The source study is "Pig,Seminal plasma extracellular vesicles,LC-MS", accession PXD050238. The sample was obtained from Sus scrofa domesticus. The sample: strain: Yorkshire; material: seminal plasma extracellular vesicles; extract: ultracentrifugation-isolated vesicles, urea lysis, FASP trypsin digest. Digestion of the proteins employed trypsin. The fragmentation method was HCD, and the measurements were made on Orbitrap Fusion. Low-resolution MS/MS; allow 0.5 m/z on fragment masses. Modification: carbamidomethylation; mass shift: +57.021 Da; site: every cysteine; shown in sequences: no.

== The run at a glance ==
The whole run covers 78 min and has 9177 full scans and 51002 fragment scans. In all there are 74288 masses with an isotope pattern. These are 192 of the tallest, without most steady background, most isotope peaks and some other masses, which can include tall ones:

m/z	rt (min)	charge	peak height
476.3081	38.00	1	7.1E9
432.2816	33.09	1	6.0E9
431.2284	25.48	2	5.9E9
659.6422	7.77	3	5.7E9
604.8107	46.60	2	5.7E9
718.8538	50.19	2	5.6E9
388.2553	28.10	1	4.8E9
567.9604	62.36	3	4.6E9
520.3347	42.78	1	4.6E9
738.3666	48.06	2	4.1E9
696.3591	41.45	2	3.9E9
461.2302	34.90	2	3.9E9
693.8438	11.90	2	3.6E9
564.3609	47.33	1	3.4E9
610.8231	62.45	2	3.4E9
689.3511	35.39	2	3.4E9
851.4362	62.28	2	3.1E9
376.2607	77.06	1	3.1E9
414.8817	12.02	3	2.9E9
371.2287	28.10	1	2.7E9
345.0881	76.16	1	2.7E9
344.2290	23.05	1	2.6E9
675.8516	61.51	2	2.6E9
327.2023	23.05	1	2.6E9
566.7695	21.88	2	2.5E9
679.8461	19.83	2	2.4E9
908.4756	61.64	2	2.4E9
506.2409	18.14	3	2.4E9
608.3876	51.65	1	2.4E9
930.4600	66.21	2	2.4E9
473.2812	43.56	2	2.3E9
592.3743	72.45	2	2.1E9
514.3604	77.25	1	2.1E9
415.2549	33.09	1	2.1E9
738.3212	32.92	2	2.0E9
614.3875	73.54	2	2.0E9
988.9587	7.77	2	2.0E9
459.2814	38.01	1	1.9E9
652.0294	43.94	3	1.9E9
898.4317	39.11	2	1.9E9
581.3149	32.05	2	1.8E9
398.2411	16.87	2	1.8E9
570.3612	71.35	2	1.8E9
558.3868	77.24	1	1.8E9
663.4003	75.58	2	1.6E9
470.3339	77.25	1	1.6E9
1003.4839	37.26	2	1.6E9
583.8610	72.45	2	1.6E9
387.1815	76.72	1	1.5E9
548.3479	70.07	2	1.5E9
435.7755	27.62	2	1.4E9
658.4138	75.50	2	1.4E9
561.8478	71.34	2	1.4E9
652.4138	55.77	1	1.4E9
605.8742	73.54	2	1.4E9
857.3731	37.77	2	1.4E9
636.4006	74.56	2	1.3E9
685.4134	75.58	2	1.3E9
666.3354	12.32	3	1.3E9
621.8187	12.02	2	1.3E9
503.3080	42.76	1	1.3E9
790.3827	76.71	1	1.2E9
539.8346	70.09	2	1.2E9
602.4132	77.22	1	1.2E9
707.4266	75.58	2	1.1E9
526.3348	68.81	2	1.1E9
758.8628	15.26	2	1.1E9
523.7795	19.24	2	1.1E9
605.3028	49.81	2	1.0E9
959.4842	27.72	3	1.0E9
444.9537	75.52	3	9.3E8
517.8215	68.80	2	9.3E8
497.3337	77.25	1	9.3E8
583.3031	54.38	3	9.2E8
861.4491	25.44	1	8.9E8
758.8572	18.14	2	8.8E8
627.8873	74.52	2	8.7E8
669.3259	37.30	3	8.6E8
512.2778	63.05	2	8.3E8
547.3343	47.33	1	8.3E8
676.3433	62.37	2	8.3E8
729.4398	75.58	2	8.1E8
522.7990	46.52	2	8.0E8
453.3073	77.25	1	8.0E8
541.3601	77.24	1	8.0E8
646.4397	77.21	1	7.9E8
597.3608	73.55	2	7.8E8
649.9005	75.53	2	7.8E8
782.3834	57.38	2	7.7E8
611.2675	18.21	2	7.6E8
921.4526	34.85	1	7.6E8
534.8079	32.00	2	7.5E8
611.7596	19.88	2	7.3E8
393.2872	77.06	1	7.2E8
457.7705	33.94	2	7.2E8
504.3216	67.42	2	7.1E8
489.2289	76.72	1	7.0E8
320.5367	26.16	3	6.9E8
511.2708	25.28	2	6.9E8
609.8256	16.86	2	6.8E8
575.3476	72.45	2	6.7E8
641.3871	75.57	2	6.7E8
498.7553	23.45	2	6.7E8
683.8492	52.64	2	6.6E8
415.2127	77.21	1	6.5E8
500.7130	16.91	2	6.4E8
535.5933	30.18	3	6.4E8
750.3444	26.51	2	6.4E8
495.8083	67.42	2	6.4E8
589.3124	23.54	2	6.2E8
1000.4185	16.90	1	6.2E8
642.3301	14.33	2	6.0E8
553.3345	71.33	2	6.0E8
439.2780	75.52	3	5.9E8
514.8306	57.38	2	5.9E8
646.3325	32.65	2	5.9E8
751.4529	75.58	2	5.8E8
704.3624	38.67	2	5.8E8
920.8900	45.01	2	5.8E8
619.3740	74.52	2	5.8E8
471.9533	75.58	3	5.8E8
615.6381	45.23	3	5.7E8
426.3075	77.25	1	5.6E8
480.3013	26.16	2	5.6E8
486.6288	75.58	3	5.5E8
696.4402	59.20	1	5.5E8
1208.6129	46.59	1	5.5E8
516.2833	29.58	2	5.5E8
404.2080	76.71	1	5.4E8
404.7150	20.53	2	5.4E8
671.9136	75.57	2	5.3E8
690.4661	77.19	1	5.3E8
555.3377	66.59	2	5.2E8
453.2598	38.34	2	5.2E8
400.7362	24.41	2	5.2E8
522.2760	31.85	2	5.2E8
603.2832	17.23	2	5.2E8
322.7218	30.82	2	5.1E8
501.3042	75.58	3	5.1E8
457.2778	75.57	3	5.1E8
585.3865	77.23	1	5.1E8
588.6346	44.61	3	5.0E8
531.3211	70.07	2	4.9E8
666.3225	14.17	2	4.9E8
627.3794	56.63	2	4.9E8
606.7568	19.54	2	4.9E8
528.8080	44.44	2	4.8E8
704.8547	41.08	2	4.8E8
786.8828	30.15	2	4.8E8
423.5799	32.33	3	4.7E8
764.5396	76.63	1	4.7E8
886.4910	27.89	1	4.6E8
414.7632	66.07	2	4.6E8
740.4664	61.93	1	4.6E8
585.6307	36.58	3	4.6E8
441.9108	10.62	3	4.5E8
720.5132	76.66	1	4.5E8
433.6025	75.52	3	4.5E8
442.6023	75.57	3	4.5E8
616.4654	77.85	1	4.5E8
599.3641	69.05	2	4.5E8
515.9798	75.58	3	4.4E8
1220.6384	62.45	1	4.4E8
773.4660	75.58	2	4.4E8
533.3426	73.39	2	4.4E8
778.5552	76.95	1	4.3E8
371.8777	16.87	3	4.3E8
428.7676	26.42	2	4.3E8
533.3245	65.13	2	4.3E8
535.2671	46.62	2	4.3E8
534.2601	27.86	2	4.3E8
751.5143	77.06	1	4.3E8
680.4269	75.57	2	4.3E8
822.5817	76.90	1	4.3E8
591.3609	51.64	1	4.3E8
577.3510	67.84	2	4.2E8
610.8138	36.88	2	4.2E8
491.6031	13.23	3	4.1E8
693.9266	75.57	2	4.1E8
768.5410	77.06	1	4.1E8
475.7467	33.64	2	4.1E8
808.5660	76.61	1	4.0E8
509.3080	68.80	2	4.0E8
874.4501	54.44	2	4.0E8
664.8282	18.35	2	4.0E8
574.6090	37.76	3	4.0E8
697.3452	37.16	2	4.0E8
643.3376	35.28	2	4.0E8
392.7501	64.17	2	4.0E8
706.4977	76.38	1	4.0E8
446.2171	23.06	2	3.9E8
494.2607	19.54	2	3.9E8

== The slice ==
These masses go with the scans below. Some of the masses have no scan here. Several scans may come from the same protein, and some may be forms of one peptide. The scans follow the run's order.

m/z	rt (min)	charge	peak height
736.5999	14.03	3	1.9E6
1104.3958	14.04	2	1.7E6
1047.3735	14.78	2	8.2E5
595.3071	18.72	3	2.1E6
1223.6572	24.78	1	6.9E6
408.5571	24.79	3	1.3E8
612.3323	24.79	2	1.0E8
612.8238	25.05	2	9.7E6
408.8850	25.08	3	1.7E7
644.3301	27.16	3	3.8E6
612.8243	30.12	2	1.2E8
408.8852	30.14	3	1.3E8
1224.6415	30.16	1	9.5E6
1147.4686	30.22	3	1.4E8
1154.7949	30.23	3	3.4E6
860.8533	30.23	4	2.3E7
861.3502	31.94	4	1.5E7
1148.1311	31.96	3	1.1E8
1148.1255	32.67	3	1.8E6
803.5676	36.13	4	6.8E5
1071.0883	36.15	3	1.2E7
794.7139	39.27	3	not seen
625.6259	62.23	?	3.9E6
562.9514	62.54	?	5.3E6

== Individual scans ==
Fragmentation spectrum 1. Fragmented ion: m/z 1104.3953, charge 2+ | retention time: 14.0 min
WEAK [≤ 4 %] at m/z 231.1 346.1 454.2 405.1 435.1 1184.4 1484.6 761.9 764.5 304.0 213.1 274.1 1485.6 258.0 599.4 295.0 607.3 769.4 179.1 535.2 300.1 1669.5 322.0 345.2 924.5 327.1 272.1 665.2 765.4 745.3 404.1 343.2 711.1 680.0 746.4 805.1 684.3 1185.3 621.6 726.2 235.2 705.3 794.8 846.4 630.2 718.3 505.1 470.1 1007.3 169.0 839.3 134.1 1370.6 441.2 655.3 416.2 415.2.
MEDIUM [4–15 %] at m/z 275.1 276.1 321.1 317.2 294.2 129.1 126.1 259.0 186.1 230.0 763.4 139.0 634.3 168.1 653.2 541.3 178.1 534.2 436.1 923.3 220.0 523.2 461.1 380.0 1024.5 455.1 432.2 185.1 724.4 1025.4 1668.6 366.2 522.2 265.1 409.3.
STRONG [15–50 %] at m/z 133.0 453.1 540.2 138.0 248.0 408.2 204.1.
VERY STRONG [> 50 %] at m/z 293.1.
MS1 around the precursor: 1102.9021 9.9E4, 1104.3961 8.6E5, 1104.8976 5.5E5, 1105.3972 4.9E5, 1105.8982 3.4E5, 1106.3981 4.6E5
Fragment matches: 133.0 y1 | 213.1 b2-NH3 | 230.0 b2 | 275.1 y2-H2O | 293.1 y2 | 317.2 a3 | 327.1 b3-H2O | 345.2 b3 | 435.1 y3-H2O | 436.1 y3-NH3 | 453.1 y3 | 454.2 y3 isotope | 505.1 b4 | 522.2 y4-H2O | 523.2 y4-NH3 | 540.2 y4 | 541.3 y4 isotope | 634.3 b5 | 653.2 y5 | 724.4 y6 | 745.3 b6-H2O | 763.4 b6 | 764.5 b6 isotope | 839.3 y7 | 923.3 b7 | 924.5 b7 isotope | 1484.6 b12 | 1485.6 b12 isotope | 1668.6 b14 | 1669.5 b14 isotope
Best candidate: TKDCEECTCGQDAISCCN [near certain]
From: Beta-microseminoprotein (A0A4X1VGS5)

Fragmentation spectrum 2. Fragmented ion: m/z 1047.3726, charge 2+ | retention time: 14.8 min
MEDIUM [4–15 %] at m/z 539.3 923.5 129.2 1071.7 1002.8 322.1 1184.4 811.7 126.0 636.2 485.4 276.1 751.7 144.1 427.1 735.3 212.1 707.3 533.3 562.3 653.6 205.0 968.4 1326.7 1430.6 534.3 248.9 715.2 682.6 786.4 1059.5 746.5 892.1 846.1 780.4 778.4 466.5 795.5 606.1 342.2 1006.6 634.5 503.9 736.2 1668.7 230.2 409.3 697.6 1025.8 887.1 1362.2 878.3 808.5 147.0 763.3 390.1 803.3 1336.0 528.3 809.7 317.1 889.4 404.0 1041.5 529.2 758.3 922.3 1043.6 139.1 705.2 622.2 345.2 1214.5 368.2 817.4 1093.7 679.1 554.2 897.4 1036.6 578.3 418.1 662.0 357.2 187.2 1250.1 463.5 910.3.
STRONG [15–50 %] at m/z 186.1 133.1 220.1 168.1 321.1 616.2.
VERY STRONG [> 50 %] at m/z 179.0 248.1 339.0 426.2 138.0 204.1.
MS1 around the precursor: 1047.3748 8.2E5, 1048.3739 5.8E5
Relative to scan 1, this peptide measures about 114.05 Da lighter. Shared peaks include scan 1's b2, b3, b6, b7 and b14. Moved by the same mass: scan 1's y2 to 179.0 (y1 here), y3 to 339.0 (y2 here), y4 to 426.2 (y3 here), y5 to 539.3 (y4 here).
Fragment matches: 179.0 y1 | 212.1 b2-H2O | 230.2 b2 | 317.1 a3 | 321.1 y2-H2O | 339.0 y2 | 345.2 b3 | 426.2 y3 | 427.1 y3 isotope | 539.3 y4 | 606.1 a5 | 616.2 b5-H2O | 707.3 y6-H2O | 735.3 a6 | 763.3 b6 | 910.3 y8 | 923.5 b7 | 1184.4 b9 | 1668.7 b14
Best candidate: TKDCEECTCGQDAISCC [near certain]
From: Beta-microseminoprotein (A0A4X1VGS5)

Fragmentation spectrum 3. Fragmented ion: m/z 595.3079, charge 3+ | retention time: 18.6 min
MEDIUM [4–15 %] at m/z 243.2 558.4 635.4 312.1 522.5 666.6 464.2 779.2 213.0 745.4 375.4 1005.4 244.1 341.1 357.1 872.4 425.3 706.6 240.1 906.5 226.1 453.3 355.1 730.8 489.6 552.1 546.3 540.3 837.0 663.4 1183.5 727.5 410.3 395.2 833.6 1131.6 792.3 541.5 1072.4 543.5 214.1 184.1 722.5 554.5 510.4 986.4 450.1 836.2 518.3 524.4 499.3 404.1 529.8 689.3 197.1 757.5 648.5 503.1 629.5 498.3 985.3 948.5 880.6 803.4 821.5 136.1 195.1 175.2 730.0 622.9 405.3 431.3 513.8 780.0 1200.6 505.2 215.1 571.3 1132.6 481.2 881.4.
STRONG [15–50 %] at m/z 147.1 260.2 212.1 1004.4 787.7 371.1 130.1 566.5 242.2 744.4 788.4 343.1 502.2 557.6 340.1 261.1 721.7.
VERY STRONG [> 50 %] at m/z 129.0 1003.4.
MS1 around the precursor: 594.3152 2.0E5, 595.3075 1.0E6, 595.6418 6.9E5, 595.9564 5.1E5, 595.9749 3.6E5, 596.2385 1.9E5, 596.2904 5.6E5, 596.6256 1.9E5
Fragment matches: 129.0 y1-H2O | 147.1 y1 | 242.2 y2-H2O | 260.2 y2 | 357.1 y3-H2O | 375.4 y3 | 453.3 b4 | 502.2 y8++ | 540.3 b5 | 566.5 y9++ | 622.9 y10++ | 635.4 b6-H2O | 663.4 y5 | 666.6 y11++ | 730.8 y12++ | 787.7 y13++ | 792.3 y6 | 906.5 y7 | 1003.4 y8 | 1004.4 y8 isotope | 1131.6 y9 | 1132.6 y9 isotope
Best candidate: IPNQSLKPNECQDLK [near certain]
From: Beta-microseminoprotein (A0A4X1VGS5)

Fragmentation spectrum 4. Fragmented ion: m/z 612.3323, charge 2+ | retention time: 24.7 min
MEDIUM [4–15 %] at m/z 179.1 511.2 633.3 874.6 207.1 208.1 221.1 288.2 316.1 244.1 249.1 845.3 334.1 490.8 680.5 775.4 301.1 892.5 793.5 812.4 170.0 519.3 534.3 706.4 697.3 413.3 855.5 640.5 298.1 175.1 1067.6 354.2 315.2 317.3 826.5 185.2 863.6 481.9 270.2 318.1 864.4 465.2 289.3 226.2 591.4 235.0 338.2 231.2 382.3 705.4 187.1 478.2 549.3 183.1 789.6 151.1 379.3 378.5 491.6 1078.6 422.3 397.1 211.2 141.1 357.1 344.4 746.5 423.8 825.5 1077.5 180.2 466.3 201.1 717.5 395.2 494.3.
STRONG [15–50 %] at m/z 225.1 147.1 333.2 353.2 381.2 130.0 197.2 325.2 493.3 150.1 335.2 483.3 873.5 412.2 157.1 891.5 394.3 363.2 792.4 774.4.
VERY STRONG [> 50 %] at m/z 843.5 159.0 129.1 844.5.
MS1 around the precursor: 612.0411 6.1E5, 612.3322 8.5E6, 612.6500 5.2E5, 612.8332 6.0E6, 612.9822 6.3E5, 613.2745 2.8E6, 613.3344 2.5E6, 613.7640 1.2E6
Fragment matches: 129.1 a2 | 147.1 y1 | 157.1 b2 | 159.0 imm(W) | 244.1 b3 | 315.2 y2-H2O | 316.1 y2-NH3 | 333.2 y2 | 353.2 a4 or b7++ | 363.2 b4-H2O | 381.2 b4 | 382.3 b4 isotope | 422.3 y7++ | 478.2 b5 | 490.8 y8++ | 519.3 y4 | 534.3 y9++ | 591.4 b6 | 633.3 y5 | 705.4 b7 | 746.5 y6 | 774.4 b8-H2O | 792.4 b8 | 793.5 b8 isotope | 825.5 y7-H2O | 826.5 y7-NH3 | 843.5 y7 | 844.5 y7 isotope | 873.5 b9-H2O | 874.6 b9-H2O isotope | 891.5 b9 | 892.5 b9 isotope | 1067.6 y9 | 1077.5 b10
Best candidate: GVSHPLNSVWK [near certain]
From: Beta-microseminoprotein (A0A4X1VGS5)

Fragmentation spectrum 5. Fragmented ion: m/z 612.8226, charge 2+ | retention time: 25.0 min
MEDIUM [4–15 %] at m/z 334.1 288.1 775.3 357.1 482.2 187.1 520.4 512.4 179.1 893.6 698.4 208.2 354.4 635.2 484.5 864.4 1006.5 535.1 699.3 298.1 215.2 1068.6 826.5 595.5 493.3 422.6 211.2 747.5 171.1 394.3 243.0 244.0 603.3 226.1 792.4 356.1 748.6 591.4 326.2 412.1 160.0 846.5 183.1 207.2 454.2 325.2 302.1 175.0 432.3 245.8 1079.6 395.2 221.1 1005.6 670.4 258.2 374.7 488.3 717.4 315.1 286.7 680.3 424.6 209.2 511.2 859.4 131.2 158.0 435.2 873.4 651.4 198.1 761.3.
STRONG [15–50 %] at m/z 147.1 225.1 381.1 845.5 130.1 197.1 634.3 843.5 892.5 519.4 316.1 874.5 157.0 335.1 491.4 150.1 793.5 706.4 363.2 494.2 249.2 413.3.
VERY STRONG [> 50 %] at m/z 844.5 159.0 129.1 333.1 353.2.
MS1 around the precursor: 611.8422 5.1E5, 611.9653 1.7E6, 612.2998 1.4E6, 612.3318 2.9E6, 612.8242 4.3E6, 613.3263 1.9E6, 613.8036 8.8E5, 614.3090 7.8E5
Against scan 4, the neutral mass is about 0.98 Da heavier. Recurring here: scan 4's b2, b4, b6, y1, y2 and y4.
Fragment matches: 129.1 a2 | 147.1 y1 | 157.0 b2 | 159.0 imm(W) | 316.1 y2-NH3 | 333.1 y2 | 353.2 a4 | 363.2 b4-H2O | 381.1 b4 | 432.3 y3 | 491.4 y8++ | 519.4 y4 | 591.4 b6 | 634.3 y5 | 635.2 y5 isotope | 706.4 b7 | 747.5 y6 | 775.3 b8-H2O | 793.5 b8 | 844.5 y7 | 845.5 y7 isotope | 874.5 b9-H2O | 892.5 b9 | 893.6 b9 isotope | 1068.6 y9
Best candidate: GVSHPLN[Deamidated]SVWK [near certain]
From: Beta-microseminoprotein (A0A4X1VGS5)

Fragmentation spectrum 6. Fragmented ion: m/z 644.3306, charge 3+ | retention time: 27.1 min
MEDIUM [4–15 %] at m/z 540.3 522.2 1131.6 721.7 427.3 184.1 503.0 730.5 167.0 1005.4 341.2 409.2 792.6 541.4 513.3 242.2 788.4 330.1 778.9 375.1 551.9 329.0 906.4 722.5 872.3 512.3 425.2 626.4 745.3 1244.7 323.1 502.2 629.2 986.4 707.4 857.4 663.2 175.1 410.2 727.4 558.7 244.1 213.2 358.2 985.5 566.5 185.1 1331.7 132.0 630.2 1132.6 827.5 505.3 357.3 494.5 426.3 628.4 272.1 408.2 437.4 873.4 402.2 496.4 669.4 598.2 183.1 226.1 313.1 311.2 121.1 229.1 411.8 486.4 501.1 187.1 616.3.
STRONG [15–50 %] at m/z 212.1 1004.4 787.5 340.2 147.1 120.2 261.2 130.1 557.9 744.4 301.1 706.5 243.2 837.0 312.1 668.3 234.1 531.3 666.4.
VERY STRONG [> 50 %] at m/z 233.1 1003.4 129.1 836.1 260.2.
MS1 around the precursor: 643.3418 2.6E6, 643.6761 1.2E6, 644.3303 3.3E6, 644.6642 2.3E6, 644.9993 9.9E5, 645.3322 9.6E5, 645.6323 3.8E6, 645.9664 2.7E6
Relative to scan 3, this peptide measures about 147.07 Da heavier. The peaks in common include that scan's y7, y8, y8++, y9, y9++, y11++, y12++ and y13++.
Fragment matches: 120.2 imm(F) | 129.1 y1-H2O | 147.1 y1 | 233.1 a2 | 242.2 y2-H2O | 243.2 b2-H2O or y2-NH3 | 260.2 y2 | 330.1 a3 | 340.2 b3-H2O | 375.1 y3 | 502.2 y8++ | 513.3 b9++ | 566.5 y9++ | 663.2 y5 | 666.4 y11++ | 730.5 y12++ | 787.5 y13++ | 792.6 y6 | 836.1 y14++ | 906.4 y7 | 986.4 y8-NH3 | 1003.4 y8 | 1004.4 y8 isotope | 1131.6 y9 | 1132.6 y9 isotope | 1244.7 y10 | 1331.7 y11
Best candidate: FIPNQSLKPNECQDLK [near certain]
From: Beta-microseminoprotein (A0A4X1VGS5)

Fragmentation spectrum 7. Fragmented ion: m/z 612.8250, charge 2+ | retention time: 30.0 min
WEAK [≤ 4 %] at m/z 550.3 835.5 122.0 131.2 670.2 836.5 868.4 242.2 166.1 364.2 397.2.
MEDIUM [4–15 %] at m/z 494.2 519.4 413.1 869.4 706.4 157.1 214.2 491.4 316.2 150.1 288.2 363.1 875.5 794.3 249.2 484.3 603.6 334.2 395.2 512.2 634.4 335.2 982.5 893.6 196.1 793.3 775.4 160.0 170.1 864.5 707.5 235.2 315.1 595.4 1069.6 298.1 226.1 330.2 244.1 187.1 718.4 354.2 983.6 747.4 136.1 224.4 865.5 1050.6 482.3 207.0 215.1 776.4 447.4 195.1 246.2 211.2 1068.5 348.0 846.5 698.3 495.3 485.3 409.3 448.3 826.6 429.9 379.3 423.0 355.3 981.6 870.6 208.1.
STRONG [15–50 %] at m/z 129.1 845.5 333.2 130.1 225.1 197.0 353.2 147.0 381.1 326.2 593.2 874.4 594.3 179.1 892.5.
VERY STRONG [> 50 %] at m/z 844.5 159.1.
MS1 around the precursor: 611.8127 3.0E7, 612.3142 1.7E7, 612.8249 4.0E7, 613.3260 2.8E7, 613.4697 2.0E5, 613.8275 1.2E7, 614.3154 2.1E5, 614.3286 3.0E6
Same precursor as scan 5, but 5 min later. The peaks in common include scan 5's y1, y2, y4, y5, y6, y7, y8++ and y9.
Fragment matches: 129.1 a2 | 147.0 y1 | 157.1 b2 | 159.1 imm(W) | 244.1 b3 | 315.1 y2-H2O | 316.2 y2-NH3 | 333.2 y2 | 353.2 a4 | 363.1 b4-H2O | 364.2 b4-H2O isotope | 381.1 b4 | 491.4 y8++ | 519.4 y4 | 634.4 y5 | 706.4 b7 | 707.5 b7 isotope | 747.4 y6 | 775.4 b8-H2O | 793.3 b8 | 844.5 y7 | 845.5 y7 isotope | 864.5 a9 | 874.4 b9-H2O | 892.5 b9 | 893.6 b9 isotope | 981.6 y8 | 1068.5 y9
Best candidate: GVSHPLN[Deamidated]SVWK [near certain]
From: Beta-microseminoprotein (A0A4X1VGS5)

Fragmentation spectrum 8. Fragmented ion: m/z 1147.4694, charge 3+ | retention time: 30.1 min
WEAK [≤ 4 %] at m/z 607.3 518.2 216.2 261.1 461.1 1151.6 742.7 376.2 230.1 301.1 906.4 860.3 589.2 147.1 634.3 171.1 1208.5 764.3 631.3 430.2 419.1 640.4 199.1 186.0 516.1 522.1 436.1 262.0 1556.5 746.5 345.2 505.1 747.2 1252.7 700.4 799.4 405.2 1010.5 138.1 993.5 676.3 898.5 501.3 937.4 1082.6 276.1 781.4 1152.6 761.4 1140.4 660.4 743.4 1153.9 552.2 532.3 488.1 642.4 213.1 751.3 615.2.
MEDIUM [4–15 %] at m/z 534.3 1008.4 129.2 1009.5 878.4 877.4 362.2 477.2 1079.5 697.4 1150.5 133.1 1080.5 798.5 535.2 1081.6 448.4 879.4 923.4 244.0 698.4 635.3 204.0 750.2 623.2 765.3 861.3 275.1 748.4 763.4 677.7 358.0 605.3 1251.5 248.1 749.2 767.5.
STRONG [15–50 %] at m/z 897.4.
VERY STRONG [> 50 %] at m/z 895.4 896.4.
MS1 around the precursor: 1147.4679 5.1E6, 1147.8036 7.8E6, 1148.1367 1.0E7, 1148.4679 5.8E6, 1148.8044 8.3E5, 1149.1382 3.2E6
Compared with scan 1, this peptide measures about 1232.61 Da heavier. Shared peaks include scan 1's b2, b4, b5 and b7.
Fragment matches: 129.2 y1-H2O | 147.1 y1 | 213.1 b2-NH3 | 230.1 b2 | 261.1 y2 | 362.2 y3 | 477.2 y4 | 505.1 b4 | 623.2 y5-NH3 | 634.3 b5 | 697.4 y6 | 798.5 y7 | 799.4 y7 isotope | 877.4 y8-H2O | 878.4 b15++ or y8-NH3 | 895.4 y8 | 896.4 y8 isotope | 923.4 b7 | 1008.4 y9 | 1009.5 y9 isotope | 1079.5 y10 | 1080.5 y10 isotope | 1150.5 y11 | 1151.6 y11 isotope | 1251.5 y12 | 1252.7 y12 isotope
Best candidate: TKDCEECTCGQDAISCCNTAAIPTGYDTNK [near certain]
From: Beta-microseminoprotein (A0A4X1VGS5)

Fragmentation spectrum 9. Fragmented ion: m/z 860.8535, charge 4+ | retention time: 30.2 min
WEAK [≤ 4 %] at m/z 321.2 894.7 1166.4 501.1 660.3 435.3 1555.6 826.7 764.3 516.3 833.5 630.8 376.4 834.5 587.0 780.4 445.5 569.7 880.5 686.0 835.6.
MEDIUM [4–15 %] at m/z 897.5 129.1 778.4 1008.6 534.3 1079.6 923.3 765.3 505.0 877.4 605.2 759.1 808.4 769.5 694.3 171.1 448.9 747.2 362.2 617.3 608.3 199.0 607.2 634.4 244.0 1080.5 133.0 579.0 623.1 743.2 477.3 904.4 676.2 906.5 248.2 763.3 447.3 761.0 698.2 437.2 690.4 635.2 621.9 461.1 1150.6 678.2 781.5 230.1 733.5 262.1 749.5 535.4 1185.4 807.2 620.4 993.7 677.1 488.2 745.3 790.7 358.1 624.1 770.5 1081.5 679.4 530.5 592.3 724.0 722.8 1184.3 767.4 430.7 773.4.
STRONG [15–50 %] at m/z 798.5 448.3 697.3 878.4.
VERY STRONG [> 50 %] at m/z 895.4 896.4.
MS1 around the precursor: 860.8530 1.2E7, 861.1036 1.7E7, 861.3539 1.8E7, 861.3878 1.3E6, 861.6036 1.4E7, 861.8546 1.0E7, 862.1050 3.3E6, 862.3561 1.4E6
Same neutral mass as scan 8, at another charge and at about the same time. Recurring here: that scan's y3, y4, y6, y7, y8, y9, y10 and y11.
Fragment matches: 129.1 y1-H2O | 230.1 b2 | 362.2 y3 | 448.3 y8++ | 477.3 y4 | 488.2 b4-NH3 | 505.0 y9++ or b4 | 634.4 b5 | 697.3 y6 | 698.2 y6 isotope | 745.3 b6-H2O | 763.3 b6 | 764.3 b6 isotope | 769.5 b13-H2O++ | 778.4 b13++ | 780.4 y7-H2O | 798.5 y7 | 877.4 y8-H2O | 878.4 b15++ or y8-NH3 | 895.4 y8 | 896.4 y8 isotope | 923.3 b7 | 1008.6 y9 | 1079.6 y10 | 1080.5 y10 isotope | 1150.6 y11 | 1166.4 b9-H2O | 1184.3 b9 | 1555.6 b13
Best candidate: TKDCEECTCGQDAISCCNTAAIPTGYDTNK [near certain]
From: Beta-microseminoprotein (A0A4X1VGS5)

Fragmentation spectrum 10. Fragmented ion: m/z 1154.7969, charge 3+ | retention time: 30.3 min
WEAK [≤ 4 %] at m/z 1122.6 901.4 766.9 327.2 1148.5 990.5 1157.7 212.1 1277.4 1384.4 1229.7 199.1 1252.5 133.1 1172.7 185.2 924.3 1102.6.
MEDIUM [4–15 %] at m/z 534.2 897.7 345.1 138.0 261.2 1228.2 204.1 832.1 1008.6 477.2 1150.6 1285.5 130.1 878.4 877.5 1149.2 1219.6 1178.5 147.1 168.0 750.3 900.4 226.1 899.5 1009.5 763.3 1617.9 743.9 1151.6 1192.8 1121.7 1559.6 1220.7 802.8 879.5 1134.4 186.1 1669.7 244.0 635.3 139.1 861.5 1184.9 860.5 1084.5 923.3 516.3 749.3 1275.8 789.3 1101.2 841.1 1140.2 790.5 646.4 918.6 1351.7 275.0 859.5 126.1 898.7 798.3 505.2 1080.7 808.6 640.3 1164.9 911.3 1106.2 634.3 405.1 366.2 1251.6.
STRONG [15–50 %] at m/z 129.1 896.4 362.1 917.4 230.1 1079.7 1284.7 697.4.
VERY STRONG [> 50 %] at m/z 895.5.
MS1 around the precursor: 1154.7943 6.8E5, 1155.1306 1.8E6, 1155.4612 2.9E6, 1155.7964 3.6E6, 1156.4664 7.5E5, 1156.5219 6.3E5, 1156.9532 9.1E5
Relative to scan 8, this peptide measures about 21.98 Da heavier. The peaks in common include scan 8's y3, y6, y7, y8, y9, y10, y11 and y12.
Fragment matches: 129.1 y1-H2O | 147.1 y1 | 212.1 b2-H2O | 230.1 b2 | 261.2 y2 | 327.2 b3-H2O | 345.1 b3 | 362.1 y3 | 477.2 y4 or a4 | 505.2 b4 | 634.3 b5 | 640.3 y5 | 697.4 y6 | 763.3 b6 | 789.3 b13++ | 798.3 y7 | 877.5 y8-H2O | 895.5 y8 | 896.4 y8 isotope | 923.3 b7 | 924.3 b7 isotope | 1008.6 y9 | 1009.5 y9 isotope | 1079.7 y10 | 1080.7 y10 isotope | 1140.2 y21++ | 1150.6 y11 | 1151.6 y11 isotope | 1228.2 b21++ | 1251.6 y12 | 1252.5 y12 isotope | 1284.7 b22++
Best candidate: TKDCEECTCGQDAISCCNTAAIPTGYDTNK with a sodium ion in place of a proton (+21.982 Da) (unlocalised) [very likely]
From: Beta-microseminoprotein (A0A4X1VGS5)

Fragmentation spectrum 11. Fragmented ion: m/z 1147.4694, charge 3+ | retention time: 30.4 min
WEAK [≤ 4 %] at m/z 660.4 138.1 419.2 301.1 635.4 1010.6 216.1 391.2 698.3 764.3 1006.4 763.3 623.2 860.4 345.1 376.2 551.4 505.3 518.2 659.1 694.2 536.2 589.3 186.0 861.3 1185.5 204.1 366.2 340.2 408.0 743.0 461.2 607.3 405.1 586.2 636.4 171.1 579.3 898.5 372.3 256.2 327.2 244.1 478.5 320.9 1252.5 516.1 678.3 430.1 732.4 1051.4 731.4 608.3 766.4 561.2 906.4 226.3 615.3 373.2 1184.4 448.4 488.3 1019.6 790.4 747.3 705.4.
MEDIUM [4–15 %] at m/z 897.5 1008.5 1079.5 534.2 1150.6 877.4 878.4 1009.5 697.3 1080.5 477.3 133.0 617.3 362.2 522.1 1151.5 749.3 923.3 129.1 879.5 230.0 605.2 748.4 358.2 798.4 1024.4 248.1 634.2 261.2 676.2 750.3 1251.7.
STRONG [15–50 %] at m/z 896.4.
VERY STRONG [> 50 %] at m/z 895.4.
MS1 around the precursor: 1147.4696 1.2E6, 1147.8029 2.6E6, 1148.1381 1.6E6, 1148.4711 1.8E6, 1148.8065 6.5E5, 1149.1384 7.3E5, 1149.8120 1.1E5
The same precursor as scan 8 and at about the same time. Shared peaks include scan 8's y3, y6, y7, y8, y9, y10, y11 and y12.
Fragment matches: 129.1 y1-H2O | 261.2 y2 | 362.2 y3 | 505.3 b4 | 634.2 b5 | 697.3 y6 | 698.3 y6 isotope | 763.3 b6 | 798.4 y7 | 877.4 y8-H2O | 895.4 y8 | 896.4 y8 isotope | 923.3 b7 | 1008.5 y9 | 1009.5 y9 isotope | 1024.4 b8 | 1079.5 y10 | 1080.5 y10 isotope | 1150.6 y11 | 1151.5 y11 isotope | 1184.4 b9 | 1251.7 y12
Best candidate: TKDCEECTCGQDAISCCNTAAIPTGYDTNK [near certain]
From: Beta-microseminoprotein (A0A4X1VGS5)

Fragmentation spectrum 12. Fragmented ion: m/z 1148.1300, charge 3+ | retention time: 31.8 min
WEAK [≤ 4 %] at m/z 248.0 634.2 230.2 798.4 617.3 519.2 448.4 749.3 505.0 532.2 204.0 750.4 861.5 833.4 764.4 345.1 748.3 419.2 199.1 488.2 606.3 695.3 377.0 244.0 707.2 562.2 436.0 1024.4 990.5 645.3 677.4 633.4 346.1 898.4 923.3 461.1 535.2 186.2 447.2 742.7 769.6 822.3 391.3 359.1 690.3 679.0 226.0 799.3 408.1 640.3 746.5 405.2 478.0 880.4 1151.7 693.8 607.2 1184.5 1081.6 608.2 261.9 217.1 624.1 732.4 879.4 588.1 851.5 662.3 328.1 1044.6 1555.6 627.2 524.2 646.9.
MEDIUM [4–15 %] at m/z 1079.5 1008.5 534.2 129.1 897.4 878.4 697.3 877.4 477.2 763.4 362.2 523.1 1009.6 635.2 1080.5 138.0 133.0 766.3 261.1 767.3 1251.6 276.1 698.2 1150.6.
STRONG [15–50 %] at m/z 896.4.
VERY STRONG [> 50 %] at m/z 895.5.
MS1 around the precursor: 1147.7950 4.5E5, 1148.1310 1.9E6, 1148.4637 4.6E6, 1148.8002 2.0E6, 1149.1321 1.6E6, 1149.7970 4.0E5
Fragment matches: 129.1 y1-H2O | 230.2 b2 | 261.1 y2 | 362.2 y3 | 477.2 y4 | 634.2 b5 | 640.3 y5 | 697.3 y6 | 698.2 y6 isotope | 763.4 b6 | 764.4 b6 isotope | 798.4 y7 | 799.3 y7 isotope | 877.4 y8-H2O | 895.5 y8 | 896.4 y8 isotope | 923.3 b7 | 990.5 y9-H2O | 1008.5 y9 | 1009.6 y9 isotope | 1024.4 b8 | 1079.5 y10 | 1080.5 y10 isotope | 1150.6 y11 | 1151.7 y11 isotope | 1184.5 b9 | 1251.6 y12 | 1555.6 b13
Best candidate: TKDCEECTCGQDAISCCN[Deamidated]TAAIPTGYDTNK picked at isotope +1 [very likely]
From: Beta-microseminoprotein (A0A4X1VGS5)

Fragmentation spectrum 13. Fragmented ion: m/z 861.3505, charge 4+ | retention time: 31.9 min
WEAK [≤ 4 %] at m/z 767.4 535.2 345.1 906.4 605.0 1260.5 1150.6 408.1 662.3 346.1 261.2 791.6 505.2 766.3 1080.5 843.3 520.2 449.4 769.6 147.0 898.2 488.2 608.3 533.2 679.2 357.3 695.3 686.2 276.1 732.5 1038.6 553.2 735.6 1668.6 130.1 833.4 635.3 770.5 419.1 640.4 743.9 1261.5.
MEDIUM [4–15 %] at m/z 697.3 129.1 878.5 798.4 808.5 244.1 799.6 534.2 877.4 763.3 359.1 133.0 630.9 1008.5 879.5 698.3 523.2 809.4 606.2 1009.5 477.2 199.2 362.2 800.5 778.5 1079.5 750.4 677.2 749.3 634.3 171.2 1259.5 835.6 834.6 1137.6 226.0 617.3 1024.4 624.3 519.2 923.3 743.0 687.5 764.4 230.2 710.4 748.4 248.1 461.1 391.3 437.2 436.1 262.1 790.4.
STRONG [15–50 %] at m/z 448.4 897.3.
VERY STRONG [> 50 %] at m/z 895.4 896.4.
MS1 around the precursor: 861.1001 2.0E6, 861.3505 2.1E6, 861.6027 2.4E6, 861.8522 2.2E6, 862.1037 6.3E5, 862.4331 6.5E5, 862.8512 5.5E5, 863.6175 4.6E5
Fragment matches: 129.1 y1-H2O | 147.0 y1 | 230.2 b2 | 244.1 y2-NH3 | 261.2 y2 | 362.2 y3 | 448.4 y8++ | 477.2 y4 | 488.2 b4-NH3 | 505.2 b4 | 634.3 b5 | 635.3 b5 isotope | 640.4 y5 | 697.3 y6 | 698.3 y6 isotope | 763.3 b6 | 764.4 b6 isotope | 798.4 y7 | 877.4 y8-H2O | 878.5 b15++ or y16-H2O++ | 895.4 y8 | 896.4 y8 isotope | 923.3 b7 | 1008.5 y9 | 1024.4 b8 | 1038.6 b17++ | 1079.5 y10 | 1080.5 y10 isotope | 1150.6 y11 | 1668.6 b14
Best candidate: TKDCEECTCGQDAISCCN[Deamidated]TAAIPTGYDTNK picked at isotope +1 [likely]; TKDCEECTCGQDAISCCNTAAIPTGYDTNK picked at isotope +2 [long shot]; TKDCEECTCGQ[Deamidated]DAISCCNTAAIPTGYDTNK picked at isotope +1 [long shot]
Either deamidation, or the instrument picked a heavier isotope.
From: Beta-microseminoprotein (A0A4X1VGS5)

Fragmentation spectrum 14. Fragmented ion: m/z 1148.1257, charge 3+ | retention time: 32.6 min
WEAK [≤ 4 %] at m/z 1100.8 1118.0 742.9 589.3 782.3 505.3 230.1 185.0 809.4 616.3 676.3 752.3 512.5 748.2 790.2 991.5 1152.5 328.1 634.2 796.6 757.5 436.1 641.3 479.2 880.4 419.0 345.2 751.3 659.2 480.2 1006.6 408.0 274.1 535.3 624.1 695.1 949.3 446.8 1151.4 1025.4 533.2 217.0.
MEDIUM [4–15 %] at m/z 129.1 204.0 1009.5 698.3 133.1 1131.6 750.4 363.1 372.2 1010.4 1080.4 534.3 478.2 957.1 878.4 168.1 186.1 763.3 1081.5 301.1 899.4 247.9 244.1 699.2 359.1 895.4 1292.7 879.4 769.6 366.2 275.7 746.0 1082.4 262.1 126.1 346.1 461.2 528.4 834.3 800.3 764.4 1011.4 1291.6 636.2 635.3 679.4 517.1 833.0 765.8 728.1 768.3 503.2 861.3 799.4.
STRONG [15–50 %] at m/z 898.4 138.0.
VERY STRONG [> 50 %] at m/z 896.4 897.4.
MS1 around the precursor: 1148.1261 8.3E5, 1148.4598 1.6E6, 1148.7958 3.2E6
Relative to scan 9, this peptide measures about 1.97 Da heavier. Recurring here: scan 9's b2, b5 and b6.
Fragment matches: 129.1 y1-H2O | 230.1 b2 | 262.1 y2 | 328.1 b3-NH3 | 346.1 y3-NH3 | 363.1 y3 | 461.2 y4-NH3 | 478.2 y4 | 634.2 b5 | 641.3 y5 | 698.3 y6 | 699.2 y6 isotope | 763.3 b6 | 782.3 y7-NH3 | 799.4 y7 | 896.4 y8 | 897.4 y8 isotope | 991.5 y9-H2O | 1009.5 y9 | 1010.4 y9 isotope | 1080.4 y10 | 1081.5 y10 isotope
Best candidate: TKDCEECTCGQDAISCCN[Deamidated]TAAIPTGYDTN[Deamidated]K [likely]
From: Beta-microseminoprotein (A0A4X1VGS5), if the peptide is right

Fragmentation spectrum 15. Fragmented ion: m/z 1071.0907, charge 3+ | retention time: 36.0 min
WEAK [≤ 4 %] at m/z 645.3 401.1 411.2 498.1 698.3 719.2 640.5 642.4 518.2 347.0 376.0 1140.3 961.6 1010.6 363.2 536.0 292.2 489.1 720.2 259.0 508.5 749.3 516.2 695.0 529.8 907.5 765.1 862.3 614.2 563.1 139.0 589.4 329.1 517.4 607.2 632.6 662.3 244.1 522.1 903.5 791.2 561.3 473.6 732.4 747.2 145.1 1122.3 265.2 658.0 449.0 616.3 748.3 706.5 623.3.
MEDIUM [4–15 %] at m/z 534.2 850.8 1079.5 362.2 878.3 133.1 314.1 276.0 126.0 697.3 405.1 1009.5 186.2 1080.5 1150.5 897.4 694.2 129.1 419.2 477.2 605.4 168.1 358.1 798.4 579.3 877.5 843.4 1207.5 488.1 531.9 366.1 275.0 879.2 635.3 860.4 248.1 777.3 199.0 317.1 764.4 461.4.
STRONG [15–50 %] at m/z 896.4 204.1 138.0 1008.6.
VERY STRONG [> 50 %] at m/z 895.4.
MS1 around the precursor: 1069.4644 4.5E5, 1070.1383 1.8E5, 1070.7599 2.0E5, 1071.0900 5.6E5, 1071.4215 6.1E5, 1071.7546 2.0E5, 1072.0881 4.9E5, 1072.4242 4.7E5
Against scan 9, the neutral mass is about 229.13 Da lighter. The peaks in common include scan 9's y3, y4, y6, y7, y8, y9, y10 and y11. Shifted by that mass: scan 9's b5 to 405.1 (b3 here), b6 to 534.2 (b4 here), b7 to 694.2 (b5 here).
Fragment matches: 129.1 y1-H2O | 244.1 y2-NH3 | 248.1 a2 | 276.0 b2 | 362.2 y3 | 363.2 y3 isotope | 405.1 b3 | 477.2 y4 | 534.2 b4 | 623.3 y5-NH3 | 694.2 b5 | 697.3 y6 | 698.3 y6 isotope | 798.4 y7 | 843.4 y15++ | 895.4 y8 | 896.4 y8 isotope | 1008.6 y9 | 1009.5 y9 isotope | 1079.5 y10 | 1080.5 y10 isotope | 1122.3 b9-H2O | 1140.3 b9 | 1150.5 y11
Best candidate: DCEECTCGQDAISCCNTAAIPTGYDTNK [near certain]
From: Beta-microseminoprotein (A0A4X1VGS5)

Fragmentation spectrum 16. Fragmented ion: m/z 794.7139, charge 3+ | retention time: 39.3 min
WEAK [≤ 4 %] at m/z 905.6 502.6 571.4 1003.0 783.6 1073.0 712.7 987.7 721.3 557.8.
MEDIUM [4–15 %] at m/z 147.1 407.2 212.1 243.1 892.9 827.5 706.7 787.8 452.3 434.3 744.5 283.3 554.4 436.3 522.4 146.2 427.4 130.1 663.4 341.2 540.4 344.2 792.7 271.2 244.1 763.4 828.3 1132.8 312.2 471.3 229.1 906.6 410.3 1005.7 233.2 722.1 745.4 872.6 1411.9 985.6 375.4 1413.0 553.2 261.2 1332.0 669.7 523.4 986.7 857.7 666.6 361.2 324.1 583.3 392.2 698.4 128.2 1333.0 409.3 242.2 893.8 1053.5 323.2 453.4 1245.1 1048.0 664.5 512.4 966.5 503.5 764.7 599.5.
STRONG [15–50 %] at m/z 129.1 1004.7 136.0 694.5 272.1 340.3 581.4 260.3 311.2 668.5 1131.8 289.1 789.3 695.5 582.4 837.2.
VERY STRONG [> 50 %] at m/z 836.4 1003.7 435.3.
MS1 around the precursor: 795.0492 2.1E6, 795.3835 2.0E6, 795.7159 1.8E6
Compared with scan 6, the neutral mass is about 451.15 Da heavier. Recurring here: scan 6's y2, y3, y5, y8, y9, y11++, y13++ and y14++.
Fragment matches: 129.1 y1-H2O | 136.0 imm(Y) | 147.1 y1 | 242.2 y2-H2O | 243.1 y2-NH3 | 260.3 y2 | 271.2 b2-H2O | 272.1 b2-NH3 | 289.1 b2 | 375.4 y3 | 434.3 b3-H2O | 435.3 b3-NH3 | 436.3 b3-NH3 isotope | 452.3 b3 | 453.4 b3 isotope | 581.4 b4-H2O | 663.4 y5 | 664.5 y5 isotope | 666.6 y11++ | 694.5 b5-H2O | 695.5 b5-H2O isotope | 787.8 y13++ | 836.4 y14++ | 892.9 y15++ | 1003.7 y8 | 1131.8 y9 | 1132.8 y9 isotope
Best candidate: QCYFIPNQSLKPNECQDLK [near certain]
From: Beta-microseminoprotein (A0A4X1VGS5)

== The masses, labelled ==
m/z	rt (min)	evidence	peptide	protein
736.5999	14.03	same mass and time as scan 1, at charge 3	TKDCEECTCGQDAISCCN	Beta-microseminoprotein (A0A4X1VGS5)
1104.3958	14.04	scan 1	TKDCEECTCGQDAISCCN	Beta-microseminoprotein (A0A4X1VGS5)
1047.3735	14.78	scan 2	TKDCEECTCGQDAISCC	Beta-microseminoprotein (A0A4X1VGS5)
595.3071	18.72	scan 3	IPNQSLKPNECQDLK	Beta-microseminoprotein (A0A4X1VGS5)
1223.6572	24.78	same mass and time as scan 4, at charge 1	GVSHPLNSVWK	Beta-microseminoprotein (A0A4X1VGS5)
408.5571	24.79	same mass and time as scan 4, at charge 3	GVSHPLNSVWK	Beta-microseminoprotein (A0A4X1VGS5)
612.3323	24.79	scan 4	GVSHPLNSVWK	Beta-microseminoprotein (A0A4X1VGS5)
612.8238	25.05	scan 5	GVSHPLN[Deamidated]SVWK	Beta-microseminoprotein (A0A4X1VGS5)
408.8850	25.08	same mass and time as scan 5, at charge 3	GVSHPLN[Deamidated]SVWK	Beta-microseminoprotein (A0A4X1VGS5)
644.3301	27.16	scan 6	FIPNQSLKPNECQDLK	Beta-microseminoprotein (A0A4X1VGS5)
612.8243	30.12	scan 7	GVSHPLN[Deamidated]SVWK	Beta-microseminoprotein (A0A4X1VGS5)
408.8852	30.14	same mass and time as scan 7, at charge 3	GVSHPLN[Deamidated]SVWK	Beta-microseminoprotein (A0A4X1VGS5)
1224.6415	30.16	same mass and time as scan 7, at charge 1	GVSHPLN[Deamidated]SVWK	Beta-microseminoprotein (A0A4X1VGS5)
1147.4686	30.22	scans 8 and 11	TKDCEECTCGQDAISCCNTAAIPTGYDTNK	Beta-microseminoprotein (A0A4X1VGS5)
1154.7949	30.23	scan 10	TKDCEECTCGQDAISCCNTAAIPTGYDTNK with a sodium ion in place of a proton (+21.982 Da) (unlocalised)	Beta-microseminoprotein (A0A4X1VGS5)
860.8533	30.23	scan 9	TKDCEECTCGQDAISCCNTAAIPTGYDTNK	Beta-microseminoprotein (A0A4X1VGS5)
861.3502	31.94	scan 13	TKDCEECTCGQDAISCCN[Deamidated]TAAIPTGYDTNK picked at isotope +1 (uncertain)	Beta-microseminoprotein (A0A4X1VGS5)
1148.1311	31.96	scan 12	TKDCEECTCGQDAISCCN[Deamidated]TAAIPTGYDTNK picked at isotope +1	Beta-microseminoprotein (A0A4X1VGS5)
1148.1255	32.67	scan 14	TKDCEECTCGQDAISCCN[Deamidated]TAAIPTGYDTN[Deamidated]K (uncertain)	Beta-microseminoprotein (A0A4X1VGS5), if the peptide is right
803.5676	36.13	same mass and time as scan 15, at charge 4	DCEECTCGQDAISCCNTAAIPTGYDTNK	Beta-microseminoprotein (A0A4X1VGS5)
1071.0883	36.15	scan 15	DCEECTCGQDAISCCNTAAIPTGYDTNK	Beta-microseminoprotein (A0A4X1VGS5)
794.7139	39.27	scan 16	QCYFIPNQSLKPNECQDLK	Beta-microseminoprotein (A0A4X1VGS5)
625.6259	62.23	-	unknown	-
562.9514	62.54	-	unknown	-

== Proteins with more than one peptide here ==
- Scans 1, 2, 3, 4, 5, 6, 7, 8, 9, 10, 11, 12, 13, 15 and 16: 8 peptides of Beta-microseminoprotein (A0A4X1VGS5). These scans cover residues 21-80 of its 111 residues. Scan 14 may belong here too.